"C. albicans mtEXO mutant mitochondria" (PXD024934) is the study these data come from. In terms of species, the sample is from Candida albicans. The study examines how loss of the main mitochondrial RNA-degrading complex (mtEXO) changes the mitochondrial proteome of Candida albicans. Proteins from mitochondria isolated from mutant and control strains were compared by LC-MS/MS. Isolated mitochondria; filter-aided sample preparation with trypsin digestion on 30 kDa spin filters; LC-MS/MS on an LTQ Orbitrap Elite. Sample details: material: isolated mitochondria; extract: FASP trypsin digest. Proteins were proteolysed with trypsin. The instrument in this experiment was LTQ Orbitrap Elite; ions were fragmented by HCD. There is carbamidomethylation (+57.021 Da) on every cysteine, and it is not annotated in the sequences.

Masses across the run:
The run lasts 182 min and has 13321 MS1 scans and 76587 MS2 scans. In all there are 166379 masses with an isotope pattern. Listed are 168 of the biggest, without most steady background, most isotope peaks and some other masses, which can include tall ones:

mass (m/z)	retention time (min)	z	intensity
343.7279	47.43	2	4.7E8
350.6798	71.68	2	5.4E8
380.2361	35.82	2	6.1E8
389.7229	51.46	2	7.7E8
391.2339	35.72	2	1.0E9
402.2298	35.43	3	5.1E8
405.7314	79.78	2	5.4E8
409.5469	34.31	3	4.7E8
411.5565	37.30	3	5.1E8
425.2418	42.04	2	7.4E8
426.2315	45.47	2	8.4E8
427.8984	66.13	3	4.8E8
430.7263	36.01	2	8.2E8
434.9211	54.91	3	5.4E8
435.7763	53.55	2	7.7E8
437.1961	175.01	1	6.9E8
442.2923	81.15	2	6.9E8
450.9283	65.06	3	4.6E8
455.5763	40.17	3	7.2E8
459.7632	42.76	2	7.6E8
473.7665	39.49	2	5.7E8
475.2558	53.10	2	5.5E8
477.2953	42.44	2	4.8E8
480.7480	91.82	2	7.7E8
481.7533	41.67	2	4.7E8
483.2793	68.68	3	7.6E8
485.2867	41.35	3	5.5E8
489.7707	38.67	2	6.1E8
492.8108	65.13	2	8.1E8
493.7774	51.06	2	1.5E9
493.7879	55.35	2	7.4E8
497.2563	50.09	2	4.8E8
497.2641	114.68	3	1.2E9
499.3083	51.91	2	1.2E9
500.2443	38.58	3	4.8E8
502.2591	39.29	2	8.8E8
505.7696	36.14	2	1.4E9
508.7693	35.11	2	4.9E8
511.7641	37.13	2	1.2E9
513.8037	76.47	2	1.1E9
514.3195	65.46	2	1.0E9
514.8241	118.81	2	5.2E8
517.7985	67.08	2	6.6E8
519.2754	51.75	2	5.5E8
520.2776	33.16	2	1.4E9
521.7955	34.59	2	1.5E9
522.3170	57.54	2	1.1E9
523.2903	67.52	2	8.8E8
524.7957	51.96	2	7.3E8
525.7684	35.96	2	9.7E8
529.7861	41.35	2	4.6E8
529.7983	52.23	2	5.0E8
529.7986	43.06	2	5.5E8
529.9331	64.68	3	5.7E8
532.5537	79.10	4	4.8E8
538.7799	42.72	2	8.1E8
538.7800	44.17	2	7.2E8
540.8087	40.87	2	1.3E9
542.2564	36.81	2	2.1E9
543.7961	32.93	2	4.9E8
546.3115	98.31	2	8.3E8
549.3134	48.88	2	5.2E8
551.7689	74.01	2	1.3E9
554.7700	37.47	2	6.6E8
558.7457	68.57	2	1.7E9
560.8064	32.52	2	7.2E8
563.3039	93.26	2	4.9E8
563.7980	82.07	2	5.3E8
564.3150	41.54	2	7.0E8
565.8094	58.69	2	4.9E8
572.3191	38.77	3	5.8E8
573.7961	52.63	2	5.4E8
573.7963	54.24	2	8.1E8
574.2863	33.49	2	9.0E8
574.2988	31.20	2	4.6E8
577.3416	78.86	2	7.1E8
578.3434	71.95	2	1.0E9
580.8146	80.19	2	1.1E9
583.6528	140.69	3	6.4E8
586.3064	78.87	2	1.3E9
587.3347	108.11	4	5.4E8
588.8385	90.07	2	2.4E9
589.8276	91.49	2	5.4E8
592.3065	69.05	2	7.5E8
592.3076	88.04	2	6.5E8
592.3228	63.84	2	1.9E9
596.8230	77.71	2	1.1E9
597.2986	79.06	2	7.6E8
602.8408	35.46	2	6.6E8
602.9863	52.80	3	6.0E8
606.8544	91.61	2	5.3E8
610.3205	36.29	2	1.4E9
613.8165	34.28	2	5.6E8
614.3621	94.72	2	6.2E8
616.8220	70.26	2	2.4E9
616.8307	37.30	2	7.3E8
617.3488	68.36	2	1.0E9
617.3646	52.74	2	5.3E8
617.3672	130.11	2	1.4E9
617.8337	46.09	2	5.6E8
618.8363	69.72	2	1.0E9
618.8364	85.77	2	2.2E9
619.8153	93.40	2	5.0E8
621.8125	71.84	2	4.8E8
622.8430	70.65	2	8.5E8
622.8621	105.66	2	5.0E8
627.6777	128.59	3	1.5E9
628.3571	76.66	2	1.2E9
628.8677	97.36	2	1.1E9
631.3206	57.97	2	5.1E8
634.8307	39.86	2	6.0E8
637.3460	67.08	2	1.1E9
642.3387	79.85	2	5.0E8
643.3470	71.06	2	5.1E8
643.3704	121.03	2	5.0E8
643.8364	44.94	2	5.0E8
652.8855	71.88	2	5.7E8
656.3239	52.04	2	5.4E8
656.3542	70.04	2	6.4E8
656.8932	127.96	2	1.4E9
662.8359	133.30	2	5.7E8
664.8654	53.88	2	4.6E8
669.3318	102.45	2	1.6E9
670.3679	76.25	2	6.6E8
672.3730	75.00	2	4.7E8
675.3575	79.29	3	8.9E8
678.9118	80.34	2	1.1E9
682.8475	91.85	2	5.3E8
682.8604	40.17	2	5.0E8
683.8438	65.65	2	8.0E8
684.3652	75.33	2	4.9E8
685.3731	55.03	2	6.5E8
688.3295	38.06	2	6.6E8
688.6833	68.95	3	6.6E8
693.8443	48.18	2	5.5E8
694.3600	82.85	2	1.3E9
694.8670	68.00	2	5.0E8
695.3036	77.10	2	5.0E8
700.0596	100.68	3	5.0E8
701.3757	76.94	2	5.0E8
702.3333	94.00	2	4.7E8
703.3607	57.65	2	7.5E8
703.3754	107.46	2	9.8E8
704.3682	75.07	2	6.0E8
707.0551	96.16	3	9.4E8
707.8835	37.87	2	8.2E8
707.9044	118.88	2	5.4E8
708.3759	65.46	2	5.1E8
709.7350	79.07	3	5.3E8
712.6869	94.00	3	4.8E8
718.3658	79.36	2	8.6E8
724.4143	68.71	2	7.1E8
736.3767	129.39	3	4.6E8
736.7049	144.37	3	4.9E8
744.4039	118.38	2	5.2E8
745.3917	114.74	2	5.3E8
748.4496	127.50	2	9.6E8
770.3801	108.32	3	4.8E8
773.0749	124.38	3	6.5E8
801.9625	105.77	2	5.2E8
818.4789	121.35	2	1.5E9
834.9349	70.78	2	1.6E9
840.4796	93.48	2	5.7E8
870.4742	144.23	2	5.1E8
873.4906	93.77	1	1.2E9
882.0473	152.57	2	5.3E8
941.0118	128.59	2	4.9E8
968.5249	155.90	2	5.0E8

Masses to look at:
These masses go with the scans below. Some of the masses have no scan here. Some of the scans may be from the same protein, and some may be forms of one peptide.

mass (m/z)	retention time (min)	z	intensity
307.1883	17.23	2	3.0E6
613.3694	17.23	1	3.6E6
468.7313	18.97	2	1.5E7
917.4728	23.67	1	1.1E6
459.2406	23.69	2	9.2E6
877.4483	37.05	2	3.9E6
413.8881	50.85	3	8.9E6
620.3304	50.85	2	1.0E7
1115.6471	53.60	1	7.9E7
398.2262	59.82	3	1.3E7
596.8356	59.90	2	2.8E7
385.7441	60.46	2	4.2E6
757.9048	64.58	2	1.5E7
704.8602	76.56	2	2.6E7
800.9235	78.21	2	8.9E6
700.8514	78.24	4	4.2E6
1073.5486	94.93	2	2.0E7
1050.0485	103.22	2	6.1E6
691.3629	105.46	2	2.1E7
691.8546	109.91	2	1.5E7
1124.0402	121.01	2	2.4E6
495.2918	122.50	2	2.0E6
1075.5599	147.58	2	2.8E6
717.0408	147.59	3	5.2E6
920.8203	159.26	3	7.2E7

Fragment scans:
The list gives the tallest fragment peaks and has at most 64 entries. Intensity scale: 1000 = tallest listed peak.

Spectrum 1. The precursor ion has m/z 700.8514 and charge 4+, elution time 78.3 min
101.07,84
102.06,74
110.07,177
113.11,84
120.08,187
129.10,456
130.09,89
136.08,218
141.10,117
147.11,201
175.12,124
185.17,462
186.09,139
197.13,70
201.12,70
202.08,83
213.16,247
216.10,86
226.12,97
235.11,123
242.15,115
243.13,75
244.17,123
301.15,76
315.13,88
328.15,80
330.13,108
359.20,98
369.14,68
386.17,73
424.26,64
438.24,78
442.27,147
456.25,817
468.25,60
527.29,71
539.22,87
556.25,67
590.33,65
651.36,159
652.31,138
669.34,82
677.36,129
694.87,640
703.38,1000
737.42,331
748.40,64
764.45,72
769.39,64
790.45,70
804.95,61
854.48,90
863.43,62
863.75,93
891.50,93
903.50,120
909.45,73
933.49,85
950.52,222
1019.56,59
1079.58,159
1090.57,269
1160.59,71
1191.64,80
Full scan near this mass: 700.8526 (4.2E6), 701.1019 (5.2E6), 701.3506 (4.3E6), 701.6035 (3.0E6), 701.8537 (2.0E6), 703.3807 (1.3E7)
Annotation: 175.12 y(1) +R, 651.36 y(5), 764.45 y(6) +I, 1090.57 y(9) +PND, 748.40 y(12)++ +YNK, 863.43 y(22)+++, 213.16 b(2) +VL, 185.17 a(2), 216.10 int AGS, 242.15 int LAG, 102.06 imm. E, 110.07 imm. H, 120.08 imm. F, 136.08 imm. Y
Ranked matches:
1. VLAGSEHFSVYDYNKPNDIPEHLR, probability 90%
Protein: Protein-lysine N-methyltransferase EFM5 (EFM5, Q5A653)

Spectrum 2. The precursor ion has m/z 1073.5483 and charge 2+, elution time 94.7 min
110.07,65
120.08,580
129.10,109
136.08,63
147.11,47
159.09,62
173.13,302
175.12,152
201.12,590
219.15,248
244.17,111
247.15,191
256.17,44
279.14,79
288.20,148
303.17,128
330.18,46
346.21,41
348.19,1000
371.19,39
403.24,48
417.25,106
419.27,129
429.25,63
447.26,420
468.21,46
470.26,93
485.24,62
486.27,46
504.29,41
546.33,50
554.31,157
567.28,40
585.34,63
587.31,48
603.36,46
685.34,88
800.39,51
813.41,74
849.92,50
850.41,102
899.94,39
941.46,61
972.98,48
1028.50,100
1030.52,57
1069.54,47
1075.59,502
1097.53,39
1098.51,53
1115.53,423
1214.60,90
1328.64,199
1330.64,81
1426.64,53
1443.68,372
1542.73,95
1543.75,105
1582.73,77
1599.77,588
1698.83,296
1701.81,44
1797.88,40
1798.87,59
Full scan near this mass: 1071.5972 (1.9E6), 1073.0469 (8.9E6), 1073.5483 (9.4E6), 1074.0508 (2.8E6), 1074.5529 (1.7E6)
Annotation: 175.12 y(1) +R, 288.20 y(2) +I, 417.25 y(3) +E, 554.31 y(4) +H, 685.34 y(5) +M, 813.41 y(6) +Q, 941.46 y(7) +Q, 1028.50 y(8) +S, 1115.53 y(9) +S, 1214.60 y(10) +V, 1328.64 y(11) +N, 1443.68 y(12) +D, 1542.73 y(13) +V, 1599.77 y(14) +G, 800.39 y(14)++, 1698.83 y(15) +V, 849.92 y(15)++, 1797.88 y(16) +V, 972.98 y(17)++ +F, 201.12 b(2) +SI, 348.19 b(3) +F, 447.26 b(4) +V, 546.33 b(5) +V, 603.36 b(6) +G, 1097.53 y(9)-H2O, 1098.51 y(9)-NH3, 1426.64 y(12)-NH3, 1582.73 y(14)-NH3, 330.18 b(3)-H2O, 429.25 b(4)-H2O, 585.34 b(6)-H2O, 173.13 a(2), 419.27 a(4), 219.15 int FV-CO, 247.15 int FV, 256.17 int VVG, 346.21 int FVV, 371.19 int VGVD, 403.24 int FVVG, 110.07 imm. H, 120.08 imm. F, 850.41 y(15)++ isotope, 1543.75 y(13) isotope
Ranked matches:
1. SIFVVGVDNVSSQQMHEIR with an M+1 precursor, probability 99%
Protein: 60S acidic ribosomal protein P0 (RPP0, A0A1D8PQS0)

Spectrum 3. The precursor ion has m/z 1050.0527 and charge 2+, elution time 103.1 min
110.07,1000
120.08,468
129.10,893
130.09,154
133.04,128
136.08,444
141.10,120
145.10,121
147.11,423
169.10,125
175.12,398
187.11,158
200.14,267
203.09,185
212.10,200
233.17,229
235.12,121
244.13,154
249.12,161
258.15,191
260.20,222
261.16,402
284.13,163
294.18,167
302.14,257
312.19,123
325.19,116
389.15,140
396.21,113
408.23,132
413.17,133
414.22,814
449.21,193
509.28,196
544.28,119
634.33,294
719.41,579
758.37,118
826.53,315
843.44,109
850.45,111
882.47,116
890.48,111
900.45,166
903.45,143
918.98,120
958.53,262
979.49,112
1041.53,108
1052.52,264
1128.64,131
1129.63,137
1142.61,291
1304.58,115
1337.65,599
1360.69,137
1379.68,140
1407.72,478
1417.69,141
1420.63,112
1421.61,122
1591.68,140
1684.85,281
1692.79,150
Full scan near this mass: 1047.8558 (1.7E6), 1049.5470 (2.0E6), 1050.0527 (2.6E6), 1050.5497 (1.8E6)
Annotation: 147.11 y(1) +K, 408.23 y(3) +FN, 509.28 y(4) +T, 719.41 y(6) +PL, 882.47 y(7) +Y, 1407.72 y(12), 261.16 b(2) +IF, 918.98 b(16)++, 129.10 y(1)-H2O, 130.09 y(1)-NH3, 244.13 y(2)-NH3, 544.28 b(5)-H2O, 1360.69 b(12)-H2O, 233.17 a(2), 284.13 int PAD, 294.18 int PLT-H2O, 302.14 int TEA, 312.19 int PLT, 413.17 int PADE, 449.21 int FTEA, 120.08 imm. F, 136.08 imm. Y
Ranked matches:
1. IFTEAKPADEIYPLTFNK with an M+2 precursor, probability 90%
Protein: Png2p (PNG2, A0A1D8PHH2)

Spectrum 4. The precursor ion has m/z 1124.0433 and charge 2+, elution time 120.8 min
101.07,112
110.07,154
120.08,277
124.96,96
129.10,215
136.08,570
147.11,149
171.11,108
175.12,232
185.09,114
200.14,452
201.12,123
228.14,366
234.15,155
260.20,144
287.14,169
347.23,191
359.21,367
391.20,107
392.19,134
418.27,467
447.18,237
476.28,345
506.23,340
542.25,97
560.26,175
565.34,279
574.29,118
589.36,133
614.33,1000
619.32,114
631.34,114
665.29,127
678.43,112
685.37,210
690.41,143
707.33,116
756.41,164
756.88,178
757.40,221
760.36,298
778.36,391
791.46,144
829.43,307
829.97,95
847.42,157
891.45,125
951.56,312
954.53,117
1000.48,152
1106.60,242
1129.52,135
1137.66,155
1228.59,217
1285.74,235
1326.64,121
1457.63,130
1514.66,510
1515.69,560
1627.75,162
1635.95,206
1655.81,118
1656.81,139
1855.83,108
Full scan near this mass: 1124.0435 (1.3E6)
Annotation: nothing assigned
Ranked matches: not identified

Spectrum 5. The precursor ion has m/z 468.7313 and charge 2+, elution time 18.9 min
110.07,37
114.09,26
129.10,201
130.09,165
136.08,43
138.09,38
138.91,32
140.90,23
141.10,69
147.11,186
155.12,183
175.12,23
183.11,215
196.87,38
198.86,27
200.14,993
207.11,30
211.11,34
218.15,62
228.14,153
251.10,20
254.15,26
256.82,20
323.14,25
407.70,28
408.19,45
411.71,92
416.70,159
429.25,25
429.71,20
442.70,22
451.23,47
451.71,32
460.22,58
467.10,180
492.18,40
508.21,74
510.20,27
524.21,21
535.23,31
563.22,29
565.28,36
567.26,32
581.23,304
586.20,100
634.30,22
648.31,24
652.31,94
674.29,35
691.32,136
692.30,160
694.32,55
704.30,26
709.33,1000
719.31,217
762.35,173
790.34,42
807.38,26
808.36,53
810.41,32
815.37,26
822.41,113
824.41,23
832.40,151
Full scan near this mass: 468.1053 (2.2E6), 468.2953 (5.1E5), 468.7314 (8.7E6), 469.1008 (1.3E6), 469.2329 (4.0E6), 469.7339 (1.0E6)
Annotation: 175.12 y(1) +R, 451.23 y(3) +EF, 565.28 y(4) +N, 652.31 y(5) +S, 709.33 y(6) +G, 822.41 y(7) +L, 411.71 y(7)++, 228.14 b(2) +NL, 634.30 y(5)-H2O, 691.32 y(6)-H2O, 692.30 y(6)-NH3, 211.11 b(2)-NH3, 200.14 a(2), 460.22 parent-NH3++
Ranked matches:
1. NLGSNEFR, probability 75%

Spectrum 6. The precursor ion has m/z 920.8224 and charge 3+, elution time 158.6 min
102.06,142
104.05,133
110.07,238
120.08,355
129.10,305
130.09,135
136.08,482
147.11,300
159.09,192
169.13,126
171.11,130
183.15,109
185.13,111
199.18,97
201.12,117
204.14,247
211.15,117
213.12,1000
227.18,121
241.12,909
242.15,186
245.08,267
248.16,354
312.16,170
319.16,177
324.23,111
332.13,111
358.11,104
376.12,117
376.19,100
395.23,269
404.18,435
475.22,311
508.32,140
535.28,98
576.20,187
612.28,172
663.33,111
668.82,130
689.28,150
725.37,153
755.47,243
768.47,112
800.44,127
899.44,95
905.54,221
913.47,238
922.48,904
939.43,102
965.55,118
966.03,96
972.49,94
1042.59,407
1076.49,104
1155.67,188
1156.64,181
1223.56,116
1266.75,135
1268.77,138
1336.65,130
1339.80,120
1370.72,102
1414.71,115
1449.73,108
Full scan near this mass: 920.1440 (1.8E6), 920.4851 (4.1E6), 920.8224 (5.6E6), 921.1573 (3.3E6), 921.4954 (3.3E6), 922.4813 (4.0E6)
Annotation: nothing assigned
Ranked matches: unknown

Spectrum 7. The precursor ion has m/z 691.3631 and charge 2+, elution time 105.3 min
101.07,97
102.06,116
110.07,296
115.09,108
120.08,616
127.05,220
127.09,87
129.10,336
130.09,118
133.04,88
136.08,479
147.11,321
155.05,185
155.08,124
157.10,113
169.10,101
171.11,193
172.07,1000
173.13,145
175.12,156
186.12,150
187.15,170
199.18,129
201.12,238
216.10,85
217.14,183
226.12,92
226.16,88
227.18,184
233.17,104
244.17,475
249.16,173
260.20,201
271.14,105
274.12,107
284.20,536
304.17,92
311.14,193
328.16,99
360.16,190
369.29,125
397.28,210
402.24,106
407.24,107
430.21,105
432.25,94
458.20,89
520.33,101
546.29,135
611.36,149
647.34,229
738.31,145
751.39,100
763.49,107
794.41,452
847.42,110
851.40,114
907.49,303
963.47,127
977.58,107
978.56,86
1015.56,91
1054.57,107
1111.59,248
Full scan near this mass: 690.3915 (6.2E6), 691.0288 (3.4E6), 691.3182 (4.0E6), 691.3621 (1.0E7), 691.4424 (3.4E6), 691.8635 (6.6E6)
Annotation: 147.11 y(1) +K, 260.20 y(2) +L, 432.25 y(4) +GD, 546.29 y(5) +N, 647.34 y(6) +T, 794.41 y(7) +F, 907.49 y(8) +I, 1054.57 y(9) +F, 1111.59 y(10) +G, 172.07 b(2) +GN, 271.14 b(3) +V, 328.16 b(4) +G, 129.10 y(1)-H2O, 130.09 y(1)-NH3, 155.05 b(2)-NH3, 311.14 b(4)-NH3, 458.20 b(5)-NH3, 304.17 int VGF, 120.08 imm. F
Ranked matches:
1. GNVGFIFTNGDLK, probability 99%
Protein: 60S acidic ribosomal protein P0 (RPP0, A0A1D8PQS0)

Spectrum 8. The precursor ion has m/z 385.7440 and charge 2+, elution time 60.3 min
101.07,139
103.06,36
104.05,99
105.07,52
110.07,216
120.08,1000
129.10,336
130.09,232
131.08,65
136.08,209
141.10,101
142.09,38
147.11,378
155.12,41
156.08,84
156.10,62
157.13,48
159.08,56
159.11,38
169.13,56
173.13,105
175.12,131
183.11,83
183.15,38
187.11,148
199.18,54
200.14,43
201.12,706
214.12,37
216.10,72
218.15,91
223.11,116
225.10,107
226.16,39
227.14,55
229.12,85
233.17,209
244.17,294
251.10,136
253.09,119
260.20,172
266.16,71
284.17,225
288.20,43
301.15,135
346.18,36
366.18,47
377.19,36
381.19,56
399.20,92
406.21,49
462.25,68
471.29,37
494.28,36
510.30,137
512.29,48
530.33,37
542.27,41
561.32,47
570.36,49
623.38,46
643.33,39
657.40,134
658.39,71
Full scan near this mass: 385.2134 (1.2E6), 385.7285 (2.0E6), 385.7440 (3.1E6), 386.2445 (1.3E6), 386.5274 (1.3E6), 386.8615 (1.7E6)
Annotation: 147.11 y(1) +K, 244.17 y(2) +P, 471.29 y(4) +NL, 570.36 y(5) +V, 657.40 y(6) +S, 201.12 b(2) +LS, 129.10 y(1)-H2O, 130.09 y(1)-NH3, 226.16 y(2)-H2O, 227.14 y(2)-NH3, 183.11 b(2)-H2O, 510.30 b(5)-NH3, 173.13 a(2), 301.15 int SVN
Ranked matches:
1. LSVNLPK, probability 99%
Protein: Png2p (PNG2, A0A1D8PHH2)

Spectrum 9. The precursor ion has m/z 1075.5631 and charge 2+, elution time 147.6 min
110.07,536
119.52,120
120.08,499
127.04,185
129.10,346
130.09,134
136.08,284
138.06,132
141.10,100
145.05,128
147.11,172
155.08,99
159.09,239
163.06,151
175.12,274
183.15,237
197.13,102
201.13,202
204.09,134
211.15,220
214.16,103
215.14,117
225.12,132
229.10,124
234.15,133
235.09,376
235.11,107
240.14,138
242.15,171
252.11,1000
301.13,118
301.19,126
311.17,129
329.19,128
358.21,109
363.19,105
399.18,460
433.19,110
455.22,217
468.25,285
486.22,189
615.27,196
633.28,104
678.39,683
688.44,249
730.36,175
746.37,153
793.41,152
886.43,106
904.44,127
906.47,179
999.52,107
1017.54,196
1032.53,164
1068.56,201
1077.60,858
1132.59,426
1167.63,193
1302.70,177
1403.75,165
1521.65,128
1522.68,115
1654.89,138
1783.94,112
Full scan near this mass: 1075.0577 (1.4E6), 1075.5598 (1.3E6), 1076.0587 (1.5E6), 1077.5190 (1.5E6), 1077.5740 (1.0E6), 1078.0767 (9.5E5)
Annotation: 147.11 y(1) +K, 234.15 y(2) +S, 468.25 y(4) +FS, 678.39 y(6) +PI, 793.41 y(7) +D, 1132.59 y(10) +PLE, 1302.70 y(12) +GL, 1403.75 y(13) +T, 252.11 b(2) +NH, 399.18 b(3) +F, 486.22 b(4) +S, 633.28 b(5) +F, 746.37 b(6) +I, 904.44 b(8) +TG, 1017.54 b(9) +L, 129.10 y(1)-H2O, 130.09 y(1)-NH3, 235.09 b(2)-NH3, 615.27 b(5)-H2O, 886.43 b(8)-H2O, 999.52 b(9)-H2O, 906.47 b(16)-NH3++, 183.15 int LP-CO, 197.13 int IT-H2O, 211.15 int LP, 215.14 int IT, 358.21 int PIF, 455.22 int PLED, 110.07 imm. H, 120.08 imm. F
Ranked matches:
1. NHFSFITGLPLEDPIFSSK with an M+1 precursor, probability 99%
Protein: Uncharacterized protein (QCE1, A0A1D8PQV0)

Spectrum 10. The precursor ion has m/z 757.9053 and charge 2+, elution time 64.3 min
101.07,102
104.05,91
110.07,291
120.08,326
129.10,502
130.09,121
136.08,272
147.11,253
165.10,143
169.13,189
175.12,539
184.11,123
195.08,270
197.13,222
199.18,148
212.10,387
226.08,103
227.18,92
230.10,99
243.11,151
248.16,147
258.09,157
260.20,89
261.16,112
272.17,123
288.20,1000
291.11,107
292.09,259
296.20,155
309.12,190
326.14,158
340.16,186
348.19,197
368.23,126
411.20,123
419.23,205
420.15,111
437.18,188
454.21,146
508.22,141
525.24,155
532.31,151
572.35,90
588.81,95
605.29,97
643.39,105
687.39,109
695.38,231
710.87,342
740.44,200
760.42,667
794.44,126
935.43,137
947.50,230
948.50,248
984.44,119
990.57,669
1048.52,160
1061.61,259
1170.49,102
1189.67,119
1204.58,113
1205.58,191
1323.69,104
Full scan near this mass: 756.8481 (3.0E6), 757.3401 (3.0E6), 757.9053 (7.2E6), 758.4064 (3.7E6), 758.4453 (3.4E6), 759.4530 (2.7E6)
Annotation: 147.11 y(1) +K, 261.16 y(2) +N, 348.19 y(3) +S, 419.23 y(4) +A, 532.31 y(5) +L, 695.38 y(6) +Y, 794.44 y(7) +V, 990.57 y(9) +PV, 1061.61 y(10) +A, 1189.67 y(11) +Q, 212.10 b(2) +NP, 326.14 b(3) +N, 454.21 b(4) +Q, 525.24 b(5) +A, 129.10 y(1)-H2O, 130.09 y(1)-NH3, 195.08 b(2)-NH3, 309.12 b(3)-NH3, 437.18 b(4)-NH3, 508.22 b(5)-NH3, 184.11 a(2), 296.20 int PVV, 340.16 int PNQ, 411.20 int PNQA, 572.35 int PVVYL, 101.07 imm. Q, 136.08 imm. Y
Ranked matches:
1. NPNQAPVVYLASNK, probability 99%
Protein: Png2p (PNG2, A0A1D8PHH2)

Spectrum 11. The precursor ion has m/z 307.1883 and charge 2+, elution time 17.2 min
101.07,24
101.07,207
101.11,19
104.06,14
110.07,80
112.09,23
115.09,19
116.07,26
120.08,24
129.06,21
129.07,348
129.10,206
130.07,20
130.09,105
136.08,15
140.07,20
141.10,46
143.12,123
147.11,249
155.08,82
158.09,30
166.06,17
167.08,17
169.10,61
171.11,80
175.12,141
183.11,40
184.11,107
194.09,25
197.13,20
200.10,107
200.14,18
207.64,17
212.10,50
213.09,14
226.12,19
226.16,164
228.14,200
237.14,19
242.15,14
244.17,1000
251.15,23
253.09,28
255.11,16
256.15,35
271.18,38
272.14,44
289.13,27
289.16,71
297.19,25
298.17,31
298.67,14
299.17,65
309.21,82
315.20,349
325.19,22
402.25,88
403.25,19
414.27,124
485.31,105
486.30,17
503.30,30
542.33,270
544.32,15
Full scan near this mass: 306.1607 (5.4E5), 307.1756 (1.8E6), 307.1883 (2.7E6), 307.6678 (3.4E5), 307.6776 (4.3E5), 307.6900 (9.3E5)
Annotation: 147.11 y(1) +K, 244.17 y(2) +P, 315.20 y(3) +A, 414.27 y(4) +V, 207.64 y(4)++, 485.31 y(5) +A, 542.33 y(6) +G, 129.07 b(2) +AG, 200.10 b(3) +A, 299.17 b(4) +V, 129.10 y(1)-H2O, 130.09 y(1)-NH3, 226.16 y(2)-H2O, 297.19 y(3)-H2O, 271.18 a(4), 141.10 int AP-CO, 143.12 int AV-CO, 169.10 int AP, 171.11 int AV, 228.14 int GAV, 242.15 int AVA
Ranked matches:
1. AGAVAPK, probability 99%
Protein: 60S acidic ribosomal protein P0 (RPP0, A0A1D8PQS0)

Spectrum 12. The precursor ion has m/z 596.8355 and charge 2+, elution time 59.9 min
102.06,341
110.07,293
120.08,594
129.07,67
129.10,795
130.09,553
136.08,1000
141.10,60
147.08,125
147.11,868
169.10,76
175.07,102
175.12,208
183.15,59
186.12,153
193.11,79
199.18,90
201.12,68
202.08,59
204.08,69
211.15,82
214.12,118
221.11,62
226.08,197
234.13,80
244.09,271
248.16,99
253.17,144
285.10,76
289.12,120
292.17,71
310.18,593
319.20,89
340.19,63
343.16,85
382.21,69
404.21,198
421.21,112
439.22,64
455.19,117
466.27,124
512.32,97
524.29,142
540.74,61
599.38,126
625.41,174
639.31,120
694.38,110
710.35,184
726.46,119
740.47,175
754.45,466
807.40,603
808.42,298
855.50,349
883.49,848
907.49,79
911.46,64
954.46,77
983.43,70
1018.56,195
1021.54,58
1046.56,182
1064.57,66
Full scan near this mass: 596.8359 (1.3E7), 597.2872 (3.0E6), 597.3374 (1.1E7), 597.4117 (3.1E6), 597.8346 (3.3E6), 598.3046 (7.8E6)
Annotation: 147.11 y(1) +K, 310.18 y(2) +Y, 439.22 y(3) +E, 512.32 b(4), 625.41 b(5) +L, 754.45 b(6) +E, 883.49 b(7) +E, 1046.56 b(8) +Y, 129.10 y(1)-H2O, 130.09 y(1)-NH3, 292.17 y(2)-H2O, 421.21 y(3)-H2O, 253.17 b(2)-NH3, 382.21 b(3)-NH3, 726.46 a(6), 855.50 a(7), 1018.56 a(8), 102.06 imm. E, 136.08 imm. Y
Ranked matches:
1. LRELLEEYK, probability 99%
Protein: 60S acidic ribosomal protein P0 (RPP0, A0A1D8PQS0)

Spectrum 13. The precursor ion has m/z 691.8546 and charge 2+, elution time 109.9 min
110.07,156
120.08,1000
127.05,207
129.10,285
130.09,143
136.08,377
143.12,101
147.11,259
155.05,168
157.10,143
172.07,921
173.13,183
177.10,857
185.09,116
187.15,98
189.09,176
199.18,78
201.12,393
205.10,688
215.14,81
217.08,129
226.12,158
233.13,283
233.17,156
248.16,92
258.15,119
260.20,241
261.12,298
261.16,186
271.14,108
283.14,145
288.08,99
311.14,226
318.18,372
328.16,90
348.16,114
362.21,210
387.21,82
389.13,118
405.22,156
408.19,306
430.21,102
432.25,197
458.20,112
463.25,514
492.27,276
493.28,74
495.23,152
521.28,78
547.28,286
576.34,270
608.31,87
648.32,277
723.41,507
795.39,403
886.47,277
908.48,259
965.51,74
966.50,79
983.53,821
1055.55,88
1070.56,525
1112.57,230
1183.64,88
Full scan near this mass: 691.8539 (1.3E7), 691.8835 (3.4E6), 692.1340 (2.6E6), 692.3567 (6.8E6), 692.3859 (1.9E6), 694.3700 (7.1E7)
Compared with scan 7, the neutral mass is about 0.98 Da heavier. Recurring here: scan 7's b(2), b(3), b(4), y(1), y(2) and y(4). Moved by the same mass: that scan's y(5) to 547.28, y(6) to 648.32, y(7) to 795.39, y(8) to 908.48, y(9) to 1055.55.
Annotation: 147.11 y(1) +K, 260.20 y(2) +L, 432.25 y(4) +GD, 547.28 y(5) +N(deam), 648.32 y(6) +T, 795.39 y(7) +F, 908.48 y(8) +I, 1055.55 y(9) +F, 1112.57 y(10) +G, 172.07 b(2) +GN, 271.14 b(3) +V, 328.16 b(4) +G, 129.10 y(1)-H2O, 130.09 y(1)-NH3, 155.05 b(2)-NH3, 311.14 b(4)-NH3, 458.20 b(5)-NH3, 288.08 int N(deam)GD, 318.18 int GFI, 362.21 int IFT, 389.13 int TN(deam)GD, 120.08 imm. F
Ranked matches:
1. GNVGFIFTN(deam)GDLK, probability 99%
Protein: 60S acidic ribosomal protein P0 (RPP0, A0A1D8PQS0)

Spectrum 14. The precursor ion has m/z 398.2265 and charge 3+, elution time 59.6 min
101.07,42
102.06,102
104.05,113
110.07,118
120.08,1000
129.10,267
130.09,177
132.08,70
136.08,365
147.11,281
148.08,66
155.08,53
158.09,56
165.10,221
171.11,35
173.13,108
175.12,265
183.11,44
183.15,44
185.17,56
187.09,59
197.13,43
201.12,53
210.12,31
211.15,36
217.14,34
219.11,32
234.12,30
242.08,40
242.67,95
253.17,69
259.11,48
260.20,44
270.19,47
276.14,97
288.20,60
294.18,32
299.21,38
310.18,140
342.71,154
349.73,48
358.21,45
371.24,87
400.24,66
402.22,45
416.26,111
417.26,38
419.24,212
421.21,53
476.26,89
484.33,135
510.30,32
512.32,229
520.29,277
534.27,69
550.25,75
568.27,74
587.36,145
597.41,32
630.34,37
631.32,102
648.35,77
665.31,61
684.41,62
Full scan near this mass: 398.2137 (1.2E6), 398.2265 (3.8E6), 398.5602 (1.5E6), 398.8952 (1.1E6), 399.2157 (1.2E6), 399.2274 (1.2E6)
Same neutral mass as scan 12, in a different charge state and at about the same time. Recurring here: that scan's b(4), y(1) and y(2).
Annotation: 147.11 y(1) +K, 310.18 y(2) +Y, 568.27 y(4) +EE, 270.19 b(2) +LR, 512.32 b(4) +EL, 129.10 y(1)-H2O, 130.09 y(1)-NH3, 421.21 y(3)-H2O, 550.25 y(4)-H2O, 253.17 b(2)-NH3, 371.24 a(3), 484.33 a(4), 102.06 imm. E, 136.08 imm. Y
Ranked matches:
1. LRELLEEYK, probability 99%
Protein: 60S acidic ribosomal protein P0 (RPP0, A0A1D8PQS0)

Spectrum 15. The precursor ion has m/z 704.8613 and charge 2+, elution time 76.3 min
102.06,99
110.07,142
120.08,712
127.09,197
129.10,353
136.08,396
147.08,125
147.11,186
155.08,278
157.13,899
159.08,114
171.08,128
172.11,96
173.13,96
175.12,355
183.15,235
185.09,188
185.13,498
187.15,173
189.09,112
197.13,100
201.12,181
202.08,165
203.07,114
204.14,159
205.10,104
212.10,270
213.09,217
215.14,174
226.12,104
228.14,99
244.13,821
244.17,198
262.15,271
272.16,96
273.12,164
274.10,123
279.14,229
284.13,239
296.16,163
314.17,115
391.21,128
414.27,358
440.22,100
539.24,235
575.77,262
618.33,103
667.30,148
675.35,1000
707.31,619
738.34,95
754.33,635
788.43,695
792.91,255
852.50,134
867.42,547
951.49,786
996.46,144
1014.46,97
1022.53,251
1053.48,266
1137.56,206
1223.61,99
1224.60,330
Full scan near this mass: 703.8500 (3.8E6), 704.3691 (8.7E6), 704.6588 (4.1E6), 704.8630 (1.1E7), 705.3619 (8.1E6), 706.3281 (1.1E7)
Annotation: 175.12 y(1) +R, 244.13 b(3) +GVS, 391.21 b(4) +F, 618.33 b(6) +LN, 226.12 b(3)-H2O, 129.10 a(2), 102.06 imm. E, 120.08 imm. F
Ranked matches:
1. GVSFLNSGTIEER, probability 25%
2. TLYEENAERRK, probability 10%
More than one peptide fits the precursor and some of the fragments.
Protein: beta-glucosidase (CAALFM_C301820WA, A0A1D8PJB5), if the peptide is right

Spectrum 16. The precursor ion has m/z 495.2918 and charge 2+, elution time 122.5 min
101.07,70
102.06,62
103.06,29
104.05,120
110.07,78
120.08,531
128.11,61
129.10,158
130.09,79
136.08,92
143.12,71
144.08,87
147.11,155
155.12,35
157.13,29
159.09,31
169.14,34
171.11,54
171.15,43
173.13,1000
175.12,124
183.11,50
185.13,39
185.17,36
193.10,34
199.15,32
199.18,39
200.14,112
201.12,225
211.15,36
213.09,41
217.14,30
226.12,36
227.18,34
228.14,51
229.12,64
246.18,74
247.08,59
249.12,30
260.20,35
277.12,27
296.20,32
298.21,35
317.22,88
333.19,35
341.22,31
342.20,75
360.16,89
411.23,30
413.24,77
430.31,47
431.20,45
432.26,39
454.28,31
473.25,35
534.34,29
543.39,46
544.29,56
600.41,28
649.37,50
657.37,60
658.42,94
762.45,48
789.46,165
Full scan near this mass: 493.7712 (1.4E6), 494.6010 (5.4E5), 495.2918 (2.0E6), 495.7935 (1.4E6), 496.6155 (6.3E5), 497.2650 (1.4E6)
Annotation: 147.11 y(1) +K, 246.18 y(2) +V, 317.22 y(3) +A, 430.31 y(4) +L, 543.39 y(5) +I, 658.42 y(6) +D, 789.46 y(7) +M, 201.12 b(2) +SL, 129.10 y(1)-H2O, 130.09 y(1)-NH3, 183.11 b(2)-H2O, 173.13 a(2), 143.12 int AV-CO, 157.13 int LA-CO, 171.11 int AV, 185.13 int LA, 199.18 int IL-CO, 227.18 int IL, 229.12 int DI, 247.08 int MD, 298.21 int ILA, 342.20 int DIL, 360.16 int LMD, 413.24 int DILA, 473.25 int LMDI, 104.05 imm. M
Ranked matches:
1. SLMDILAVK, probability 99%
Protein: Uncharacterized protein (QCE1, A0A1D8PQV0)

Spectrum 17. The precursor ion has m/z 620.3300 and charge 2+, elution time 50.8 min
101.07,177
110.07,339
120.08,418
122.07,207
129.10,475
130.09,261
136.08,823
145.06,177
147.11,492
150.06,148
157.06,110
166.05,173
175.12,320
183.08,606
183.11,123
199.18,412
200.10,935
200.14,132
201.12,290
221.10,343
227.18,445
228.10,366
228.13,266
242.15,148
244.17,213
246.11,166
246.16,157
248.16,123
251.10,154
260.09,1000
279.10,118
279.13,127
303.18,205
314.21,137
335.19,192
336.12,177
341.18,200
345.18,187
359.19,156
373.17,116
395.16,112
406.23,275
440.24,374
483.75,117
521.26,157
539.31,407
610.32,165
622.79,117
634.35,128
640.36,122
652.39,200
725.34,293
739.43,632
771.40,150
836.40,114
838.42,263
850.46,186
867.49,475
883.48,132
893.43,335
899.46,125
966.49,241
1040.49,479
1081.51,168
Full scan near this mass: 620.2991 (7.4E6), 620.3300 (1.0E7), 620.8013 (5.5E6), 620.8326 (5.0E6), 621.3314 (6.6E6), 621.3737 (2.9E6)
Annotation: 175.12 y(1) +R, 303.18 y(3) +AG, 440.24 y(4) +H, 539.31 y(5) +V, 652.39 y(6) +I, 739.43 y(7) +S, 867.49 y(8) +Q, 145.06 b(2) +SG, 260.09 b(3) +D, 373.17 b(4) +I, 850.46 y(8)-NH3, 345.18 a(4), 101.07 imm. Q, 110.07 imm. H
Ranked matches:
1. SGDIQSIVHAGR, probability 99%
Protein: Png2p (PNG2, A0A1D8PHH2)

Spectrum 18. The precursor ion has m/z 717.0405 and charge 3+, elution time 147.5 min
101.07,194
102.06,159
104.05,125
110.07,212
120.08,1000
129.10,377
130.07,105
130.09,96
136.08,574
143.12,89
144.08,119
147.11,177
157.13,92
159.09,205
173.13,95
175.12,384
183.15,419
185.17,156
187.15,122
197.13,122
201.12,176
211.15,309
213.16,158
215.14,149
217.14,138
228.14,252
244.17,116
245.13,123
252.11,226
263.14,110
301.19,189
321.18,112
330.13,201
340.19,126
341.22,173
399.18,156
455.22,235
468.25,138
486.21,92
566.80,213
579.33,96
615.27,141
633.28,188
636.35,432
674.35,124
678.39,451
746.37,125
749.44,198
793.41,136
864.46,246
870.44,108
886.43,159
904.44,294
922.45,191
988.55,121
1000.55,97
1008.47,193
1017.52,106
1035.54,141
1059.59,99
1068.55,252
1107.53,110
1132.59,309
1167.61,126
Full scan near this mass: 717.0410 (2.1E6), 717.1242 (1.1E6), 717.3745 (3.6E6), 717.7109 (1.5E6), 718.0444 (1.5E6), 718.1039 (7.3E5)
Annotation: 147.11 y(1) +K, 321.18 y(3) +SS, 468.25 y(4) +F, 678.39 y(6) +PI, 793.41 y(7) +D, 922.45 y(8) +E, 1035.54 y(9) +L, 1132.59 y(10) +P, 566.80 y(10)++, 252.11 b(2) +NH, 399.18 b(3) +F, 486.21 b(4) +S, 633.28 b(5) +F, 746.37 b(6) +I, 904.44 b(8) +TG, 1017.52 b(9) +L, 129.10 y(1)-H2O, 130.09 y(1)-NH3, 615.27 b(5)-H2O, 886.43 b(8)-H2O, 340.19 int PLE, 455.22 int PLED, 102.06 imm. E, 110.07 imm. H, 120.08 imm. F
Ranked matches:
1. NHFSFITGLPLEDPIFSSK, probability 99%
Protein: Uncharacterized protein (QCE1, A0A1D8PQV0)

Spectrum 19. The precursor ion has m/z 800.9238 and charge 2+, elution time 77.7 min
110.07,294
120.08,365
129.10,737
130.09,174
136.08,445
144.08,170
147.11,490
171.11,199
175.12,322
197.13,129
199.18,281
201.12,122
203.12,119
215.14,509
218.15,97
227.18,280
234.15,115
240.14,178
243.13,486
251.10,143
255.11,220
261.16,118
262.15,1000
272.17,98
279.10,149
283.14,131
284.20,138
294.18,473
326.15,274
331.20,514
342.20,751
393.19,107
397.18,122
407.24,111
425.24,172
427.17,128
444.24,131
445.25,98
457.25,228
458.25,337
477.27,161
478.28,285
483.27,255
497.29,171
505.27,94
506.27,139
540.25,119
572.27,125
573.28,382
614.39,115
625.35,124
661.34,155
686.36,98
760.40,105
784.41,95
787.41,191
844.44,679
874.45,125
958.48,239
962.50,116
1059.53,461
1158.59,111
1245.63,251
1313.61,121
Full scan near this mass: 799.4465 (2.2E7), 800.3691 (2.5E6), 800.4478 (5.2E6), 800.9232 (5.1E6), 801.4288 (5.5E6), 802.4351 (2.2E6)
Annotation: 175.12 y(1) +R, 272.17 y(2) +P, 483.27 y(4) +PN, 844.44 y(7) +PYT, 958.48 y(8) +N, 1059.53 y(9) +T, 1158.59 y(10) +V, 1245.63 y(11) +S, 243.13 b(2) +EI, 425.24 b(4)-H2O, 215.14 a(2), 136.08 imm. Y
Ranked matches:
1. EIISVTNPYTPNPR, probability 99%
Protein: Png2p (PNG2, A0A1D8PHH2)

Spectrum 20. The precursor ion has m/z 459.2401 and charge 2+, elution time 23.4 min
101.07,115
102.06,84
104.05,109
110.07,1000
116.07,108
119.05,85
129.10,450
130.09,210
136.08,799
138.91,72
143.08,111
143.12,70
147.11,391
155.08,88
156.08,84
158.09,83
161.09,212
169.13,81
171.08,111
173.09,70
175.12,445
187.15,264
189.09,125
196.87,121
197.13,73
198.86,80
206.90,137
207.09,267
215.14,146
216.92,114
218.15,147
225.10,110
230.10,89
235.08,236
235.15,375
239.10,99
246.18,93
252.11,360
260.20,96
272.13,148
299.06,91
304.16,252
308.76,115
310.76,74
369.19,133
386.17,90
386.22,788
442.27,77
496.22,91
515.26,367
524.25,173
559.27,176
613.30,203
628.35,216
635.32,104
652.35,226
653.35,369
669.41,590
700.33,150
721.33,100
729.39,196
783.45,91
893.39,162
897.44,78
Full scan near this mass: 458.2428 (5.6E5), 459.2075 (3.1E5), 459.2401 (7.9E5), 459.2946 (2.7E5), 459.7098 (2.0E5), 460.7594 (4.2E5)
Annotation: 175.12 y(1) +R, 386.22 y(4) +PGG, 515.26 y(5) +E, 628.35 y(6) +I, 729.39 y(7) +T, 189.09 b(2) +TS, 158.09 y(1)-NH3, 369.19 y(4)-NH3, 171.08 b(2)-H2O, 272.13 b(3)-H2O, 161.09 a(2), 102.06 imm. E
Ranked matches:
1. TSTIEPGGR, probability 99%
Protein: Png2p (PNG2, A0A1D8PHH2)

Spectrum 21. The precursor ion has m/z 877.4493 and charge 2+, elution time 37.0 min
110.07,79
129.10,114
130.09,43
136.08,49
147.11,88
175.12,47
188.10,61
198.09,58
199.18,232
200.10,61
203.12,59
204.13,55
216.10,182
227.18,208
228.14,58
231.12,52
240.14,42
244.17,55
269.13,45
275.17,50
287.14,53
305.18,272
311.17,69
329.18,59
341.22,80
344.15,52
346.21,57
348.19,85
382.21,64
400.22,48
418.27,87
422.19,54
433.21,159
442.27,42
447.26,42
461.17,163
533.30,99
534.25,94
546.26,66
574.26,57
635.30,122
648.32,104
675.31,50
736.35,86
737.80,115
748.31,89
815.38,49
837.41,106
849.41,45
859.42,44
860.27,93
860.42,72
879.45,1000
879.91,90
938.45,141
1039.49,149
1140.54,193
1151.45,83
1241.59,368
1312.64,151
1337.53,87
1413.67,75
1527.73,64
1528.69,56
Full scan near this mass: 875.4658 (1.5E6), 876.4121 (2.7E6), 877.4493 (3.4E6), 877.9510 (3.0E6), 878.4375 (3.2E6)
Annotation: 147.11 y(1) +K, 433.21 y(5), 534.25 y(6) +T, 635.30 y(7) +T, 736.35 y(8) +T, 837.41 y(9) +T, 938.45 y(10) +T, 1039.49 y(11) +T, 1140.54 y(12) +T, 1241.59 y(13) +T, 1312.64 y(14) +A, 1413.67 y(15) +T, 1527.73 y(16) +N, 227.18 b(2) +IL, 341.22 b(3) +N, 442.27 b(4) +T, 129.10 y(1)-H2O, 130.09 y(1)-NH3, 199.18 a(2), 198.09 int TGG-H2O, 216.10 int TGG, 269.13 int NTA-H2O, 287.14 int NTA, 311.17 int LNT-H2O, 329.18 int LNT, 400.22 int LNTA
Ranked matches:
1. ILNTATTTTTTTTGGGDK, probability 99%
Protein: Uncharacterized protein (QCE1, A0A1D8PQV0)

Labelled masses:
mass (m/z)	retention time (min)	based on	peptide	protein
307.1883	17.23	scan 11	AGAVAPK	RPP0
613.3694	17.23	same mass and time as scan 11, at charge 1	AGAVAPK	RPP0
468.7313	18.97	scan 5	NLGSNEFR (uncertain)	-
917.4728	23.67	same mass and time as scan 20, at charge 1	TSTIEPGGR	PNG2
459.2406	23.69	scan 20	TSTIEPGGR	PNG2
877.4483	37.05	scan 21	ILNTATTTTTTTTGGGDK	QCE1
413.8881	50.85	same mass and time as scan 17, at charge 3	SGDIQSIVHAGR	PNG2
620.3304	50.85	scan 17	SGDIQSIVHAGR	PNG2
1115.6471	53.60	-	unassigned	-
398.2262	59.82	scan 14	LRELLEEYK	RPP0
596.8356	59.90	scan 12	LRELLEEYK	RPP0
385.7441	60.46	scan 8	LSVNLPK	PNG2
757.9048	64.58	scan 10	NPNQAPVVYLASNK	PNG2
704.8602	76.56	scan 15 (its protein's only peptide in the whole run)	GVSFLNSGTIEER (only a guess)	beta-glucosidase (A0A1D8PJB5), if the peptide is right (rests on one peptide)
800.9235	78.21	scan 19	EIISVTNPYTPNPR	PNG2
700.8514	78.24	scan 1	VLAGSEHFSVYDYNKPNDIPEHLR	EFM5
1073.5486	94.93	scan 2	SIFVVGVDNVSSQQMHEIR with an M+1 precursor	RPP0
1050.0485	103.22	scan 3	IFTEAKPADEIYPLTFNK with an M+2 precursor	PNG2
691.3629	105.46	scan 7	GNVGFIFTNGDLK	RPP0
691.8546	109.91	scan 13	GNVGFIFTN(deam)GDLK	RPP0
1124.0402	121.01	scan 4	unassigned	-
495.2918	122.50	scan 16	SLMDILAVK	QCE1
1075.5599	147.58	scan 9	NHFSFITGLPLEDPIFSSK with an M+1 precursor	QCE1
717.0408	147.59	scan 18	NHFSFITGLPLEDPIFSSK	QCE1
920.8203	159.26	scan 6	unassigned	-

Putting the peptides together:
- Scans 2, 7, 11, 12, 13 and 14: 4 peptides of 60S acidic ribosomal protein P0 (RPP0, A0A1D8PQS0). These scans cover residues 15-42, 82-94 and 111-117 of its 312 residues.
- Scans 3, 8, 10, 17, 19 and 20: 6 peptides of Png2p (PNG2, A0A1D8PHH2). These scans cover residues 147-160, 228-236, 479-517 and 745-756 of its 983 residues.
- Scans 9, 16, 18 and 21: 3 peptides of Uncharacterized protein (QCE1, A0A1D8PQV0). These scans cover residues 95-113, 374-391 and 456-464 of its 482 residues.